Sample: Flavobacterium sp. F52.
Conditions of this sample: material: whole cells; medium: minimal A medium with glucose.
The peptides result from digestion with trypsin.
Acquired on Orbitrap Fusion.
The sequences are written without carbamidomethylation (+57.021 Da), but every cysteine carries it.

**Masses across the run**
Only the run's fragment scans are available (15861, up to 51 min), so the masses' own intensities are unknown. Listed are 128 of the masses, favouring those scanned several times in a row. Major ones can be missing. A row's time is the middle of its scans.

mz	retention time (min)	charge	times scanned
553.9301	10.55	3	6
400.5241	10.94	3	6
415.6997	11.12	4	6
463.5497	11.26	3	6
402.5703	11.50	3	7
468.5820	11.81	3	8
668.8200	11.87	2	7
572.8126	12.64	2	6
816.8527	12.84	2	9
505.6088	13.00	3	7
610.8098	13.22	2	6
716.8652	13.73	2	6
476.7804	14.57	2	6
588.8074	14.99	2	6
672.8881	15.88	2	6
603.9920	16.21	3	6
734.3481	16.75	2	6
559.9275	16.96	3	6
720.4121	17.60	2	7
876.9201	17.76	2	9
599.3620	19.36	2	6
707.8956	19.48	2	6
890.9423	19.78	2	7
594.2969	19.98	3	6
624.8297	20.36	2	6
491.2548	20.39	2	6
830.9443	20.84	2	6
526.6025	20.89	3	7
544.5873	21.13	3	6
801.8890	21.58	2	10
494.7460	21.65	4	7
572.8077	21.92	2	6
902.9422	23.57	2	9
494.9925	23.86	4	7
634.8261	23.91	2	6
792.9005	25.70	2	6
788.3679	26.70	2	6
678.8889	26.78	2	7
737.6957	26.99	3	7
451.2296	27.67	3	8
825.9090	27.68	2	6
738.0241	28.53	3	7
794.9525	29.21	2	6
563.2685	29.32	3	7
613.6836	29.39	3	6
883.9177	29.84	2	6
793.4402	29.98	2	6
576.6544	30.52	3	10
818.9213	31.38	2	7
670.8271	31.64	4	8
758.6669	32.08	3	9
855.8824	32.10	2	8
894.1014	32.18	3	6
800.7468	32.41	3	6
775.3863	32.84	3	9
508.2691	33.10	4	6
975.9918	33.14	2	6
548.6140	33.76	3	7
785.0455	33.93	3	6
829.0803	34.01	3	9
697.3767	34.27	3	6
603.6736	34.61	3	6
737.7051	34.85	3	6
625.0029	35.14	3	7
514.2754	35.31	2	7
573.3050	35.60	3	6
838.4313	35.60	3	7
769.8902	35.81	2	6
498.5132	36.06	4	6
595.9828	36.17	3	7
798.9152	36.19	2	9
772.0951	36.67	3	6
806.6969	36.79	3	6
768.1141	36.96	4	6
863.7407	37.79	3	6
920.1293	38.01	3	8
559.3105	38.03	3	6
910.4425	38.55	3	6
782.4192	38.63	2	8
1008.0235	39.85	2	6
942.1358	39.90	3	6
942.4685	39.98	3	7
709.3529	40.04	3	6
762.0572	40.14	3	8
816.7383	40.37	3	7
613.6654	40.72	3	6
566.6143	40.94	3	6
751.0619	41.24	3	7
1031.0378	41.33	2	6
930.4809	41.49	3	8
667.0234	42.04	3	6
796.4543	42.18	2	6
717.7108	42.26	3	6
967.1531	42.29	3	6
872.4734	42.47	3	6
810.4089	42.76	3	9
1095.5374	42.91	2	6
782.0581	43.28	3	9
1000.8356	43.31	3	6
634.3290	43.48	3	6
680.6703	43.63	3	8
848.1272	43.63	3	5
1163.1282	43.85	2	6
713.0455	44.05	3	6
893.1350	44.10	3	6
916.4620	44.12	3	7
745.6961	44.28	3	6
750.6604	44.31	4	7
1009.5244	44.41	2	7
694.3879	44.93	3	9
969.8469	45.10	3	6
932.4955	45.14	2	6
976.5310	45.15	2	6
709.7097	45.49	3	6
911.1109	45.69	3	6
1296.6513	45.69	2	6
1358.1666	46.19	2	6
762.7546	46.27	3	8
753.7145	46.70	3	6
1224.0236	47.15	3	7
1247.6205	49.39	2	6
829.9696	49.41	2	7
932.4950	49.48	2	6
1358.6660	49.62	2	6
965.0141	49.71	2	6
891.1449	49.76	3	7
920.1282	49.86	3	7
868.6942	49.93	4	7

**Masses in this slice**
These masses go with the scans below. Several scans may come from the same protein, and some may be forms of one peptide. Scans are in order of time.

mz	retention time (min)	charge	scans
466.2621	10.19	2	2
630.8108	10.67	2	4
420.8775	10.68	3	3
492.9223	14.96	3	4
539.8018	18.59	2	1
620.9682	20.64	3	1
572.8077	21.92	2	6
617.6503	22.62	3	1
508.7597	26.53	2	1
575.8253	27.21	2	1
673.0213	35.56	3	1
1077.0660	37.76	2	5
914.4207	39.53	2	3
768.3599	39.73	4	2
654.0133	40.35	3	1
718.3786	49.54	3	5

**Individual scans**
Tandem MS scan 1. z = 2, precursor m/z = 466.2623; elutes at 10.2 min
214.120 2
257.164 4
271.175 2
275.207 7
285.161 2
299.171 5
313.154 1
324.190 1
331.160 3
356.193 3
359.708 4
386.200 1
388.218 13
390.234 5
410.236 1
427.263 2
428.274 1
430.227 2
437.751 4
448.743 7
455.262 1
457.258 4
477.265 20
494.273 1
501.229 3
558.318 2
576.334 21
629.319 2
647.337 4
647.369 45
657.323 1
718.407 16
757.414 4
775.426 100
Potential peptides:
1) GVGAAVSDKK (prob. 99%)
Annotated peaks: 275.21: y2; 390.23: y3; 477.27: y4; 576.33: y5; 647.37: y6; 324.19: y6++; 718.41: y7; 359.71: y7++; 775.43: y8; 388.22: y8++; 437.75: y9++; 214.12: b3; 356.19: b5; 455.26: b6; 657.32: b8; 558.32: y5-H2O; 757.41: y8-H2O; 427.26: a6; 457.26: prec-H2O++; 299.17: int. VGAA; 331.16: int. SDK; 430.23: int. VSDK

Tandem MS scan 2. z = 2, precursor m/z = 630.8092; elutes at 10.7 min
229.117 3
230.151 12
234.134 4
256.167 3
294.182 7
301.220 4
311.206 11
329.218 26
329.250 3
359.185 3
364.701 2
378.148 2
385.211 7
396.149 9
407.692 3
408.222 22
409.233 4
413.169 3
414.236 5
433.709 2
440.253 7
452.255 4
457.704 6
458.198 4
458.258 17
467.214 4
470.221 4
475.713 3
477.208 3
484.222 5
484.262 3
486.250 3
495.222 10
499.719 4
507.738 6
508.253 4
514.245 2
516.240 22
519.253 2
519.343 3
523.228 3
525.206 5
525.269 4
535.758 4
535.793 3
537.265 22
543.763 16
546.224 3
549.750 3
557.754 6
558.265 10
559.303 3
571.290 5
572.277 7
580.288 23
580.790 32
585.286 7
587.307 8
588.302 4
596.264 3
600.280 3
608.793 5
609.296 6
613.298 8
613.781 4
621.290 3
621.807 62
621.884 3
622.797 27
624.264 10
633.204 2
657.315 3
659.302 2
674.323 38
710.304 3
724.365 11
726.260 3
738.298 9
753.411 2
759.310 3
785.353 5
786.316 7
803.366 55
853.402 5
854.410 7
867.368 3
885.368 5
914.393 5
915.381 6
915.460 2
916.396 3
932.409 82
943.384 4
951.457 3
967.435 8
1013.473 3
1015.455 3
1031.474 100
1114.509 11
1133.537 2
Potential peptides:
1) TKVEEHENFK (prob. 99%)
Annotated peaks: 294.18: y2; 408.22: y3; 537.27: y4; 674.32: y5; 803.37: y6; 932.41: y7; 1031.47: y8; 516.24: y8++; 580.29: y9++; 230.15: b2; 329.22: b3; 458.26: b4; 587.31: b5; 724.37: b6; 853.40: b7; 967.44: b8; 484.22: b8++; 1114.51: b9; 557.75: b9++; 519.25: y4-H2O; 785.35: y6-H2O; 914.39: y7-H2O; 915.38: y7-NH3; 457.70: y7-H2O++; 458.20: y7-NH3++; 1013.47: y8-H2O; 571.29: y9-H2O++; 311.21: b3-H2O; 440.25: b4-H2O; 475.71: b8-NH3++; 301.22: a3; 559.30: a5; 621.81: prec-H2O++; 229.12: int. VE; 396.15: int. EEH; 486.25: int. KVEE; 495.22: int. VEEH; 580.79: y9++ iso1

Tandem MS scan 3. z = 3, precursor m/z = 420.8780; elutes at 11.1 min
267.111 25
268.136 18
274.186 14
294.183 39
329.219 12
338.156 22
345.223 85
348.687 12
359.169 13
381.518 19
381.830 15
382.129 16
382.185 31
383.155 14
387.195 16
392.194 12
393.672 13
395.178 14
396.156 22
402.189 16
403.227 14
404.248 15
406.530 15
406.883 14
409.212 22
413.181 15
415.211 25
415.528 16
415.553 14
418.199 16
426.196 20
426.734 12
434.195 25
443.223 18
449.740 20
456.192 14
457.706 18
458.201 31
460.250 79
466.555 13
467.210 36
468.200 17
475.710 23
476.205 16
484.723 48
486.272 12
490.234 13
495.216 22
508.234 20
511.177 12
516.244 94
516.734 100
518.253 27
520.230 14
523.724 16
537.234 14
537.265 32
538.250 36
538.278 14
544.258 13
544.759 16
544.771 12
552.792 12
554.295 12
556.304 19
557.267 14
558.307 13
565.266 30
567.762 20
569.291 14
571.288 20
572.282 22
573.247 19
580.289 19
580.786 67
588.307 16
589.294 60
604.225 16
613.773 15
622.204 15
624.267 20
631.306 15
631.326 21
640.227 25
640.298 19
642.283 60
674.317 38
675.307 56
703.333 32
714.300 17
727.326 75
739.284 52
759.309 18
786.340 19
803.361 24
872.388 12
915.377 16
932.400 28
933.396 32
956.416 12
The same neutral mass as scan 2, in a different charge state and at about the same time. Shared peaks include scan 2's b3, y2, y4, y5, y6, y7, y8++ and y9++.
Potential peptides:
1) TKVEEHENFK (prob. 99%)
Annotated peaks: 294.18: y2; 537.27: y4; 674.32: y5; 803.36: y6; 402.19: y6++; 932.40: y7; 516.24: y8++; 580.29: y9++; 387.20: y9+++; 329.22: b3; 520.23: y4-NH3; 786.34: y6-NH3; 393.67: y6-NH3++; 915.38: y7-NH3; 457.71: y7-H2O++; 458.20: y7-NH3++; 571.29: y9-H2O++; 569.29: b5-H2O; 418.20: b7-H2O++; 475.71: b8-NH3++; 415.21: prec-NH3+++; 495.22: int. VEEH; 933.40: y7 iso1

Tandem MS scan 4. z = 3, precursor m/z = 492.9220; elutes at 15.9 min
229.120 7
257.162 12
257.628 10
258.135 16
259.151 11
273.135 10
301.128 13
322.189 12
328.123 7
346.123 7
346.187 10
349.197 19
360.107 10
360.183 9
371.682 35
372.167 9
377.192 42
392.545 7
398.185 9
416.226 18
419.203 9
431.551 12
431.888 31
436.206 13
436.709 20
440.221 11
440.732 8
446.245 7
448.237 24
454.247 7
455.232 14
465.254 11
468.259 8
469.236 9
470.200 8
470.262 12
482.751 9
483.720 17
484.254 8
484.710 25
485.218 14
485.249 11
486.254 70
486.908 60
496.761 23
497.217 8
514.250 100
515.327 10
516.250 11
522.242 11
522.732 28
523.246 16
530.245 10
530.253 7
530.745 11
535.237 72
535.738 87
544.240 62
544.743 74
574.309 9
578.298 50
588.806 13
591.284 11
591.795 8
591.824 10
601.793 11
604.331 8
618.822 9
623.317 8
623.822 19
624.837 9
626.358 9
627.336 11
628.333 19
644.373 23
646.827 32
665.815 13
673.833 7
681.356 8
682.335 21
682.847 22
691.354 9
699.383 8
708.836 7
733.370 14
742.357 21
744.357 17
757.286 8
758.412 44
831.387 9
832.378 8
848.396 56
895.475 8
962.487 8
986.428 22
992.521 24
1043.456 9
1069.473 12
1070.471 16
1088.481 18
Potential peptides:
1) LAHYPHNENIIR (prob. 90%)
Annotated peaks: 515.33: y4; 644.37: y5; 758.41: y6; 895.48: y7; 448.24: y7++; 992.52: y8; 496.76: y8++; 578.30: y9++; 646.83: y10++; 431.55: y10+++; 682.34: y11++; 455.23: y11+++; 322.19: b3; 485.25: b4; 360.18: b6++; 626.36: y5-H2O; 627.34: y5-NH3; 673.83: y11-NH3++

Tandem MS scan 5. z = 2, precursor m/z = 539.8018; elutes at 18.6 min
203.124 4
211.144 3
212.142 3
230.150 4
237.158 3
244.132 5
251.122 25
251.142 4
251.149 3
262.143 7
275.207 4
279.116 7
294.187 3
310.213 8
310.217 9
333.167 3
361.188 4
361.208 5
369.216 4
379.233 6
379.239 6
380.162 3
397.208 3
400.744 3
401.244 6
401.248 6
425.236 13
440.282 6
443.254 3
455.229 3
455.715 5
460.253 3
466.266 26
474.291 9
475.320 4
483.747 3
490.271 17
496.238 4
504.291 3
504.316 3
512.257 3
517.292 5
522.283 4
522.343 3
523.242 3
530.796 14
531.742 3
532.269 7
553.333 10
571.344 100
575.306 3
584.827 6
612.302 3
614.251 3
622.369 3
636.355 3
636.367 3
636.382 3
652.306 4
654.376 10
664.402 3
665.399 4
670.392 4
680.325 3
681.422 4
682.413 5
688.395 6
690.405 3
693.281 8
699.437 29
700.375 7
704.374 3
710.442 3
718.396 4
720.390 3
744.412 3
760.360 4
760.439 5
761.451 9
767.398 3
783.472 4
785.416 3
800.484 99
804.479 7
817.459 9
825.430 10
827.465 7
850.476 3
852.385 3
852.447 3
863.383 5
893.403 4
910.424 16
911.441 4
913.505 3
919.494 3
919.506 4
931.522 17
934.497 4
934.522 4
Potential peptides:
1) FMTKPLVDK (prob. 99%)
Annotated peaks: 262.14: y2; 361.21: y3; 474.29: y4; 571.34: y5; 699.44: y6; 800.48: y7; 400.74: y7++; 931.52: y8; 466.27: y8++; 279.12: b2; 380.16: b3; 718.40: b6; 817.46: b7; 244.13: y2-H2O; 553.33: y5-H2O; 681.42: y6-H2O; 682.41: y6-NH3; 913.51: y8-H2O; 700.38: b6-H2O; 251.12: a2; 530.80: prec-H2O++; 211.14: int. PL; 230.15: int. TK; 310.21: int. PLV; 361.19: int. MTK; 425.24: int. PLVD

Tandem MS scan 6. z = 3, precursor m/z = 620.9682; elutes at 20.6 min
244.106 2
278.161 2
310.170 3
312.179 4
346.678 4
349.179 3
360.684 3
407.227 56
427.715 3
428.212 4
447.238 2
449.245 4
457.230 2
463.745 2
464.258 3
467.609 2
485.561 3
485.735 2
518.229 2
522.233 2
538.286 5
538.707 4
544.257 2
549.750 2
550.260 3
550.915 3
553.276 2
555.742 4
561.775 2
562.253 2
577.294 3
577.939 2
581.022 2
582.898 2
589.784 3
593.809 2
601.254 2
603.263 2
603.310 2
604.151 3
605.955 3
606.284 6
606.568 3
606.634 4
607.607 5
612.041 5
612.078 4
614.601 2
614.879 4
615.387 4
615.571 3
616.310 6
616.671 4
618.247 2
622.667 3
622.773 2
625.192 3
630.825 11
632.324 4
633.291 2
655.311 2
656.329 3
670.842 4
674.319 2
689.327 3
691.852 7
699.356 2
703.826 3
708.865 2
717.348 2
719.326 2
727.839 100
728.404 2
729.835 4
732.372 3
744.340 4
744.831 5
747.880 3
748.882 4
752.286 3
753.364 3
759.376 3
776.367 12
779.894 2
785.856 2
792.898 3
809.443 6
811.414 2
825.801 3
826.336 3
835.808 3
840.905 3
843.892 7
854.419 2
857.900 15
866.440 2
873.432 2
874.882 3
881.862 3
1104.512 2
Potential peptides:
1) GWLEDRRPASNGDPYK (prob. 90%)
Annotated peaks: 310.17: y2; 407.23: y3; 630.83: y11++; 244.11: b2; 601.25: b5; 457.23: b7++; 727.84: b13++; 776.37: b14++; 857.90: b15++; 562.25: y5-NH3; 544.26: y10-NH3++; 744.34: y13-NH3++; 719.33: b13-NH3++

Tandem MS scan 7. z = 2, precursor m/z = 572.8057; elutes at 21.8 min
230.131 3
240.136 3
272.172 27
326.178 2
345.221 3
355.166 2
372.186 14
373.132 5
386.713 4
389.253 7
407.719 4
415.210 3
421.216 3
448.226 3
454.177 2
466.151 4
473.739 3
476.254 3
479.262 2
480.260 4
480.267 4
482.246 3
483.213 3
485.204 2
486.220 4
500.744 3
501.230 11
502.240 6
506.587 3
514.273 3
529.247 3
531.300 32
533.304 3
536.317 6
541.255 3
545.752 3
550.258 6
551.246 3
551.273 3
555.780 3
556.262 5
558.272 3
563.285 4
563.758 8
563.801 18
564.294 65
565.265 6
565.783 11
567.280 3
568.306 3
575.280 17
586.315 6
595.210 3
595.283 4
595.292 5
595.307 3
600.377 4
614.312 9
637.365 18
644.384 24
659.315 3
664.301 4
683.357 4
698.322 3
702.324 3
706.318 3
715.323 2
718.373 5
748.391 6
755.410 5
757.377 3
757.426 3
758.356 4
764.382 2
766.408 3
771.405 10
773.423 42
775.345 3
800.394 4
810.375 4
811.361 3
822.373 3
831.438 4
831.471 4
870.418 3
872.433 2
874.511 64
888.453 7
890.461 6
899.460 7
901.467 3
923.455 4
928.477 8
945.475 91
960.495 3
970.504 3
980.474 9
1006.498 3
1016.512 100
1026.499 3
Potential peptides:
1) KAGDEIWVAR (prob. 99%)
Annotated peaks: 345.22: y3; 531.30: y4; 644.38: y5; 773.42: y6; 888.45: y7; 945.48: y8; 1016.51: y9; 372.19: b4; 501.23: b5; 614.31: b6; 800.39: b7; 899.46: b8; 970.50: b9; 514.27: y4-NH3; 755.41: y6-H2O; 240.14: b3-NH3; 355.17: b4-NH3; 483.21: b5-H2O; 586.32: a6; 563.80: prec-H2O++; 564.29: prec-NH3++; 373.13: int. AGDE

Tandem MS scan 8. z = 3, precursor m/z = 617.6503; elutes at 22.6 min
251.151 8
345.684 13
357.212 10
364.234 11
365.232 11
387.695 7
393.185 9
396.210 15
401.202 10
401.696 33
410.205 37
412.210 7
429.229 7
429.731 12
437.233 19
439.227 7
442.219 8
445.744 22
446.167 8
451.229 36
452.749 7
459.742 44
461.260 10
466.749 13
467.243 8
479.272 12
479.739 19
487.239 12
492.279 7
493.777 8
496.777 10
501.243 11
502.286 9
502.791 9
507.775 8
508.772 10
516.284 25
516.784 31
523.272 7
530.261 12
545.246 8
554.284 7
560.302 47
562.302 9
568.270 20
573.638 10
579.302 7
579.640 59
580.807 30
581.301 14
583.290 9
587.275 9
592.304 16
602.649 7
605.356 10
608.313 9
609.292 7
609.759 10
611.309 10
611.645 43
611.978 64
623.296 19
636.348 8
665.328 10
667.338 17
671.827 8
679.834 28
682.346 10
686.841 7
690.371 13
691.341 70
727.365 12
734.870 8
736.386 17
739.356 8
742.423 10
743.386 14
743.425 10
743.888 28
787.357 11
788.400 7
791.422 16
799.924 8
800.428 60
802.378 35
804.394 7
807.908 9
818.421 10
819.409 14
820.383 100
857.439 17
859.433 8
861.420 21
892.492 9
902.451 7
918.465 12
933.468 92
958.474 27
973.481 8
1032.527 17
Potential peptides:
1) KSYIIADTPGHVEYTR selected as M+1 (prob. 90%)
Annotated peaks: 439.23: y3; 568.27: y4; 667.34: y5; 804.39: y6; 861.42: y7; 958.47: y8; 479.74: y8++; 530.26: y9++; 623.30: y11++; 679.83: y12++; 736.39: y13++; 492.28: b4; 605.36: b5; 791.42: b7; 396.21: b7++; 592.30: b11++; 787.36: y6-NH3; 727.37: y13-H2O++; 611.31: prec-H2O+++; 611.65: prec-NH3+++; 611.98: prec-NH3+++ iso1

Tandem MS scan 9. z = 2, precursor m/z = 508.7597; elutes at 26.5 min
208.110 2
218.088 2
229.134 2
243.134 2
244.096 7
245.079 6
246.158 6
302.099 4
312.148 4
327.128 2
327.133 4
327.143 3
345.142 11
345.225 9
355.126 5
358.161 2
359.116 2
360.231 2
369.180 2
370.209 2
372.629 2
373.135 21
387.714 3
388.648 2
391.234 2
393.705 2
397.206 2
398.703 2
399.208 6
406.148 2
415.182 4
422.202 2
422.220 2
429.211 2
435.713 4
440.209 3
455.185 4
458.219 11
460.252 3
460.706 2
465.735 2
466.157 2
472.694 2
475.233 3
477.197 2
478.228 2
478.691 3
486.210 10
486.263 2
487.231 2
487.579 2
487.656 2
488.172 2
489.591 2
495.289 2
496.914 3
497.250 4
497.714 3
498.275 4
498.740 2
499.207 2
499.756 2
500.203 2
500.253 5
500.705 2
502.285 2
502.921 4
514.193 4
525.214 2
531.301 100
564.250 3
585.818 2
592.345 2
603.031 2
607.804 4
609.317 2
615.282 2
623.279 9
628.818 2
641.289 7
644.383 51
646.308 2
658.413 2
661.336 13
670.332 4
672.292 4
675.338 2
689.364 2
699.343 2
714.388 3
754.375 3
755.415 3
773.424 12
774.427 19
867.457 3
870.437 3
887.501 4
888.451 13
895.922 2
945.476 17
Against scan 7, this peptide measures about 128.09 Da lighter. Recurring here: scan 7's y3, y4, y5, y6, y7 and y8. Shifted by that mass: that scan's b4 to 244.10 (b3 here), b5 to 373.14 (b4 here), b6 to 486.21 (b5 here), b7 to 672.29 (b6 here).
Potential peptides:
1) AGDEIWVAR (prob. 99%)
Annotated peaks: 246.16: y2; 345.23: y3; 531.30: y4; 644.38: y5; 773.42: y6; 888.45: y7; 945.48: y8; 244.10: b3; 373.14: b4; 486.21: b5; 672.29: b6; 229.13: y2-NH3; 755.42: y6-H2O; 870.44: y7-H2O; 355.13: b4-H2O; 458.22: a5; 499.76: prec-H2O++; 500.25: prec-NH3++; 243.13: int. EI; 302.10: int. GDE; 358.16: int. DEI; 415.18: int. GDEI; 429.21: int. EIW

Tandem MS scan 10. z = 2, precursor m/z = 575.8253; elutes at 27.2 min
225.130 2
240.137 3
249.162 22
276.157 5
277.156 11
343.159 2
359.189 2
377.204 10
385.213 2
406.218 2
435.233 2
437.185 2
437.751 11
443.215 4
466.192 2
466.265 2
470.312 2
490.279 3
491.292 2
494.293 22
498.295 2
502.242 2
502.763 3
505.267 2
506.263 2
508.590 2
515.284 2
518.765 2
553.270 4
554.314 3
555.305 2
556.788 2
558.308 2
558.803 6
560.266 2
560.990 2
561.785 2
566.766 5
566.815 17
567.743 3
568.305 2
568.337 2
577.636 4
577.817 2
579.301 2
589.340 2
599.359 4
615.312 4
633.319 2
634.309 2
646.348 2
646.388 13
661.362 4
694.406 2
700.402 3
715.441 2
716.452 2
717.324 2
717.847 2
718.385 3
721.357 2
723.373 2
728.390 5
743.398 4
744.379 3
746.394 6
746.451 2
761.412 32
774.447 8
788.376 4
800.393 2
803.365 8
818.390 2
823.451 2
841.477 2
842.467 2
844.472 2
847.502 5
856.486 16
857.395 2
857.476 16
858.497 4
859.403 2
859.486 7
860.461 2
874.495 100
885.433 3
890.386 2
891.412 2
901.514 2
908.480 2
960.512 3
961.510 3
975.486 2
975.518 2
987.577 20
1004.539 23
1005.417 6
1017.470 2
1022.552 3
Potential peptides:
1) YLLDRLTEK (prob. 99%)
Annotated peaks: 276.16: y2; 377.20: y3; 490.28: y4; 646.39: y5; 761.41: y6; 874.50: y7; 437.75: y7++; 987.58: y8; 494.29: y8++; 277.16: b2; 505.27: b4; 661.36: b5; 774.45: b6; 1004.54: b8; 359.19: y3-H2O; 743.40: y6-H2O; 744.38: y6-NH3; 856.49: y7-H2O; 857.48: b7-H2O; 249.16: a2; 746.45: a6; 566.82: prec-H2O++

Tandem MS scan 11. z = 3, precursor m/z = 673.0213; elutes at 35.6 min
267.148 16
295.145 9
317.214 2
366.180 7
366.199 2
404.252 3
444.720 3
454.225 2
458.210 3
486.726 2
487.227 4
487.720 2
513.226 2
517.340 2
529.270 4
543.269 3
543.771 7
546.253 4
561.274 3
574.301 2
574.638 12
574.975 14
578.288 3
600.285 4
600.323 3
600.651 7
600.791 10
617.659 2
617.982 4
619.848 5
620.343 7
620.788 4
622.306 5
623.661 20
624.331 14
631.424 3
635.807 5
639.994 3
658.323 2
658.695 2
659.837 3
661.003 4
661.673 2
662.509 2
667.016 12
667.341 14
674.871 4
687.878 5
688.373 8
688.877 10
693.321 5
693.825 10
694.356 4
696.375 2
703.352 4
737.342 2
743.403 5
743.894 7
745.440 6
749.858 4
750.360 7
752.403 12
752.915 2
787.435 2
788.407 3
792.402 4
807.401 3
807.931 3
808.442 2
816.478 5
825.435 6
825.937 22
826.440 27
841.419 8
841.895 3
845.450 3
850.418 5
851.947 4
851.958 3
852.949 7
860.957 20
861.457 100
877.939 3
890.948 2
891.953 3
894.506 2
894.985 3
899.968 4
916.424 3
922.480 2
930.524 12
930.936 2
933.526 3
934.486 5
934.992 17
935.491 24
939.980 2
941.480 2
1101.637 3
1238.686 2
Potential peptides: unassigned
Part of the spectrum fits: FFAFQHHGINADIISVAK, charge 3, m/z 672.35; its peaks: 295.15: b2; 366.18: b3; 404.25: y4; 745.44: y7; 816.48: y8; 930.52: y9

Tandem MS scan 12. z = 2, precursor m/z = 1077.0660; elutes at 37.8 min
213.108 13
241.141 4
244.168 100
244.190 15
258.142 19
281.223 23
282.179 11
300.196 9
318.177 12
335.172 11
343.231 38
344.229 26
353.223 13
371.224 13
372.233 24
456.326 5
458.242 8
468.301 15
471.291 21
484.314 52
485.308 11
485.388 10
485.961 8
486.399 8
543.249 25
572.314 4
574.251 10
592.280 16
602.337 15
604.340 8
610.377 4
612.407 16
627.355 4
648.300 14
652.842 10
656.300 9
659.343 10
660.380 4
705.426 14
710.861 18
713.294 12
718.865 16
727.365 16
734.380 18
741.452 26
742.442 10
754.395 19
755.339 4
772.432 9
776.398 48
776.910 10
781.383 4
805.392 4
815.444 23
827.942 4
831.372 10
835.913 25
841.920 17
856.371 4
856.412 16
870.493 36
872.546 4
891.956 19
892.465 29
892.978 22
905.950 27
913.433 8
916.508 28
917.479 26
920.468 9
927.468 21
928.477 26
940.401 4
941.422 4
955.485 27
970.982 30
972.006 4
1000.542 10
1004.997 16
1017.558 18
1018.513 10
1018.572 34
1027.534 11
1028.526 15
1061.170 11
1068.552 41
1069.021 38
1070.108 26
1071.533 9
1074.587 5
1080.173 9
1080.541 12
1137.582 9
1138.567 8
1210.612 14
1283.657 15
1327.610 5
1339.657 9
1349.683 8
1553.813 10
Potential peptides:
1) VISALKEEFGYTNVMQVPK (prob. 99%)
Annotated peaks: 244.17: y2; 343.23: y3; 471.29: y4; 602.34: y5; 815.44: y7; 916.51: y8; 1283.66: y11; 891.96: y15++; 927.47: y16++; 970.98: y17++; 1027.53: y18++; 300.20: b3; 371.22: b4; 484.31: b5; 612.41: b6; 741.45: b7; 870.49: b8; 1017.56: b9; 1074.59: b10; 776.40: b14++; 841.92: b15++; 905.95: b16++; 955.49: b17++; 1018.51: y18-H2O++; 282.18: b3-H2O; 353.22: b4-H2O; 1000.54: b9-NH3; 1068.55: prec-NH3++; 258.14: int. KE; 458.24: int. VMQV; 892.47: y15++ iso1

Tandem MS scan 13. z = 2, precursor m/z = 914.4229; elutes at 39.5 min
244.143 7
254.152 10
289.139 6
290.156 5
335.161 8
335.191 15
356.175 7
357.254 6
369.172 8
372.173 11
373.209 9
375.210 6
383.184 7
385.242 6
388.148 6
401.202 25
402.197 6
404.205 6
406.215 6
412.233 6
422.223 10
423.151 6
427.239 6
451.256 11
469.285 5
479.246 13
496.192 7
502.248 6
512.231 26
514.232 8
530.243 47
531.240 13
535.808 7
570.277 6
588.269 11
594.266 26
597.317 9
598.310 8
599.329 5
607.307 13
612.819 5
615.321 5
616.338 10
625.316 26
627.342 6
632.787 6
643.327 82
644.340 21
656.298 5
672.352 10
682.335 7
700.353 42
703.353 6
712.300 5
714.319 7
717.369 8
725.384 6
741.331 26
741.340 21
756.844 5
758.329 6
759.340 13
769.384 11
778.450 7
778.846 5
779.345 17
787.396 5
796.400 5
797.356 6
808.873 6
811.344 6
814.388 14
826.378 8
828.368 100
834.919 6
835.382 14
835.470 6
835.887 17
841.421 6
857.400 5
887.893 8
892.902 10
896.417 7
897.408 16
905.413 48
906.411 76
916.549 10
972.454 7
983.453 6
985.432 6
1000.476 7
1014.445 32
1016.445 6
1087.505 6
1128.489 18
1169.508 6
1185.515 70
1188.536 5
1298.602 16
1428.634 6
Potential peptides:
1) GTLEELGNWSFDGSSTK (prob. 99%)
Annotated peaks: 335.19: y3; 422.22: y4; 479.25: y5; 594.27: y6; 741.34: y7; 828.37: y8; 1014.45: y9; 1128.49: y10; 1185.52: y11; 1298.60: y12; 714.32: y13++; 778.85: y14++; 835.38: y15++; 401.20: b4; 530.24: b5; 643.33: b6; 700.35: b7; 814.39: b8; 1000.48: b9; 1087.51: b10; 811.34: y8-NH3; 826.38: y15-H2O++; 254.15: b3-H2O; 512.23: b5-H2O; 625.32: b6-H2O; 682.34: b7-H2O; 797.36: b8-NH3; 983.45: b9-NH3; 373.21: a4; 502.25: a5; 672.35: a7; 905.41: prec-H2O++; 372.17: int. LEE; 835.89: y15++ iso1

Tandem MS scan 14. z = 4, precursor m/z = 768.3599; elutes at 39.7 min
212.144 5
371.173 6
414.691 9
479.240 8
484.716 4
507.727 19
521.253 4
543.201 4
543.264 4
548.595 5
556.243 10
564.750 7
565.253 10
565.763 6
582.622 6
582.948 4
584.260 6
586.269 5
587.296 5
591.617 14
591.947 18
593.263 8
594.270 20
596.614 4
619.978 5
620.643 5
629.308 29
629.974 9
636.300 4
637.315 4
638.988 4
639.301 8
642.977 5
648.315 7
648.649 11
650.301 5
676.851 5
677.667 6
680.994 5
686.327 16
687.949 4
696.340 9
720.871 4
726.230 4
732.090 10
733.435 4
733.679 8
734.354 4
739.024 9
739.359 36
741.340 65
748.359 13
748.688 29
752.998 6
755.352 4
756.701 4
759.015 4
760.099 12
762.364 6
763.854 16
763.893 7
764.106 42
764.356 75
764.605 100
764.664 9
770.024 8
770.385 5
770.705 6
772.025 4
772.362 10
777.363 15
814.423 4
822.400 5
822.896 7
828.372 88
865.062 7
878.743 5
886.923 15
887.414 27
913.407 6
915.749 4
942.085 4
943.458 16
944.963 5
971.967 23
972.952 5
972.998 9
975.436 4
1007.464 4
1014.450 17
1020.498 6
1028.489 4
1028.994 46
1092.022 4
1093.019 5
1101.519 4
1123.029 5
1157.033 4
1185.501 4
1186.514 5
Against scan 13, the neutral mass is about 1242.58 Da heavier. The peaks in common include that scan's y5, y6, y7, y8, y9 and y11.
Potential peptides:
1) TKVEEHEN(deam)FKGTLEELGNWSFDGSSTK (prob. 85%)
Annotated peaks: 479.24: y5; 594.27: y6; 741.34: y7; 371.17: y7++; 828.37: y8; 414.69: y8++; 1014.45: y9; 507.73: y9++; 564.75: y10++; 1185.50: y11; 593.26: y11++; 587.30: b5; 484.72: b8++; 822.40: b14++; 548.60: b14+++; 886.92: b15++; 591.62: b15+++; 943.46: b16++; 629.31: b16+++; 971.97: b17++; 648.32: b17+++; 1028.99: b18++; 686.33: b18+++; 748.36: b19+++; 777.36: b20+++; 975.44: b26+++; 556.24: y10-NH3++; 584.26: y11-H2O++; 1157.03: b20-NH3++; 763.85: prec-H2O++++; 764.11: prec-NH3++++; 591.95: b15+++ iso1; 648.65: b17+++ iso1; 748.69: b19+++ iso1; 764.36: prec-NH3++++ iso1; 764.61: prec-NH3++++ iso2; 822.90: b14++ iso1; 1186.51: y11 iso1

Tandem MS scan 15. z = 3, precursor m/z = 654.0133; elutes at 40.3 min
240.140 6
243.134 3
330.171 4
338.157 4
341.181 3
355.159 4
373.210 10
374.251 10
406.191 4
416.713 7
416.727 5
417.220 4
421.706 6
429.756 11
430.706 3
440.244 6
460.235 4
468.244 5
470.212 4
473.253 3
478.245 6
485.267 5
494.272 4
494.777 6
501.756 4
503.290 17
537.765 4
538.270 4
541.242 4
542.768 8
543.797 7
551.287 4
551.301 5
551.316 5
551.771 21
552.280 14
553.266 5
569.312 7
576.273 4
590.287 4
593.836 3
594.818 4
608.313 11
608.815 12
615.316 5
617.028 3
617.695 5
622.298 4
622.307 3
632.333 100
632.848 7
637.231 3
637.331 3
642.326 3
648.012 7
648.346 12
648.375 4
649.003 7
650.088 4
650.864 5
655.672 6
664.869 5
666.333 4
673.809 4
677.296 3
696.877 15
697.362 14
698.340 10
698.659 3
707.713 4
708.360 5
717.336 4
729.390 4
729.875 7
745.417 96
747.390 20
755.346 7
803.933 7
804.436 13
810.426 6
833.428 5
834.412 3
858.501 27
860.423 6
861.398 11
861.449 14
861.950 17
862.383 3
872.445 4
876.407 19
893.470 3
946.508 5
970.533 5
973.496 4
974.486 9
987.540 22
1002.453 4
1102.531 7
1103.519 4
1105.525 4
Potential peptides:
1) EIEAHFDFILLEGLTGR (prob. 85%)
Annotated peaks: 503.29: y5; 632.33: y6; 745.42: y7; 373.21: y7++; 858.50: y8; 429.76: y8++; 243.13: b2; 1102.53: b9; 551.77: b9++; 608.31: b10++; 893.47: b16++; 615.32: y6-NH3; 551.32: y10-NH3++; 542.77: b9-H2O++; 648.01: prec-H2O+++; 648.35: prec-NH3+++; 608.82: b10++ iso1

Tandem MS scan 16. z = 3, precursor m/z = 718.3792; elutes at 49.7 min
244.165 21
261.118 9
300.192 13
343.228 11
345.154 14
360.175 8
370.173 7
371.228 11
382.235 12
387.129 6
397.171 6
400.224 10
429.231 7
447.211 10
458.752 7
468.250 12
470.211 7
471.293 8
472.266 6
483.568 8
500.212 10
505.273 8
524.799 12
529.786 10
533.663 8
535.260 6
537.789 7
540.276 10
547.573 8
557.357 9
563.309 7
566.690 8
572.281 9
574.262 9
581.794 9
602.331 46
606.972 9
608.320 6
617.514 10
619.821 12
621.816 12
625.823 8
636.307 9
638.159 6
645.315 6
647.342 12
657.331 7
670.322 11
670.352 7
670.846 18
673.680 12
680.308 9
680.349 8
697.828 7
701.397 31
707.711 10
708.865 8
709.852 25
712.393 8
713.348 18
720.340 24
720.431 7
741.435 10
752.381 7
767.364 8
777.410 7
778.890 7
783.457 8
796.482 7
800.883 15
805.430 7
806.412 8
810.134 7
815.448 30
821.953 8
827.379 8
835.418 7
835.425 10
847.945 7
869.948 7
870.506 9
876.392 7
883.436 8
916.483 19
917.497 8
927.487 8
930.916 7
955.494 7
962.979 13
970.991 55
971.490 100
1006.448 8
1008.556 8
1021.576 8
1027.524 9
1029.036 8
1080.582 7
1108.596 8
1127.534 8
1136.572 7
Same neutral mass as scan 12, at another charge, but 12 min later. Shared peaks include that scan's y2, y3, y4, y5, y7, y16++, y17++ and y18++.
Potential peptides:
1) VISALKEEFGYTNVMQVPK (prob. 99%)
Annotated peaks: 244.17: y2; 343.23: y3; 471.29: y4; 602.33: y5; 701.40: y6; 815.45: y7; 916.48: y8; 458.75: y8++; 540.28: y9++; 1136.57: y10; 835.42: y14++; 927.49: y16++; 970.99: y17++; 1027.52: y18++; 300.19: b3; 371.23: b4; 870.51: b8; 537.79: b10++; 955.49: b17++; 883.44: y15-NH3++; 971.49: y17++ iso1

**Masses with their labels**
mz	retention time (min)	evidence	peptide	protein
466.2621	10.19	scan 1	GVGAAVSDKK	rplE
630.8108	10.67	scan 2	TKVEEHENFK	Glutamine synthetase (A0A444VVB2)
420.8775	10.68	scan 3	TKVEEHENFK	Glutamine synthetase (A0A444VVB2)
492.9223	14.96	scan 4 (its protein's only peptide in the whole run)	LAHYPHNENIIR	Beta-glucuronidase (A0A444VVS8) (rests on one peptide)
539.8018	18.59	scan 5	FMTKPLVDK	NMT1/THI5 like protein (A0AAC9GJY9)
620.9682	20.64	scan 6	GWLEDRRPASNGDPYK	Glutamine synthetase (A0A444VVB2)
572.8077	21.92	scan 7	KAGDEIWVAR	Glutamine synthetase (A0A444VVB2)
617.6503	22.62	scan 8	KSYIIADTPGHVEYTR selected as M+1	sulfate adenylyltransferase (A0A444W375)
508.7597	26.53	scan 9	AGDEIWVAR	Glutamine synthetase (A0A444VVB2)
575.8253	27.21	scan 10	YLLDRLTEK	Glutamine synthetase (A0A444VVB2)
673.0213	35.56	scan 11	unassigned	-
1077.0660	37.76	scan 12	VISALKEEFGYTNVMQVPK	rplE
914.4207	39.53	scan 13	GTLEELGNWSFDGSSTK	Glutamine synthetase (A0A444VVB2)
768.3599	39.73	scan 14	TKVEEHEN(deam)FKGTLEELGNWSFDGSSTK	Glutamine synthetase (A0A444VVB2)
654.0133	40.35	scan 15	EIEAHFDFILLEGLTGR	-
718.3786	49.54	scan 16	VISALKEEFGYTNVMQVPK	rplE

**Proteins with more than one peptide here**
- Scans 1, 12 and 16: 2 peptides of Large ribosomal subunit protein uL5 (rplE, A0A1G5J8I3, Flavobacterium anhuiense). These scans cover residues 15-33 and 42-51 of its 183 residues.
- Scans 2, 3, 6, 7, 9, 10, 13 and 14: 7 peptides of Glutamine synthetase (NU08_3716, A0A444VVB2, Flavobacterium anhuiense). These scans cover residues 24-50, 190-208 and 310-325 of its 338 residues.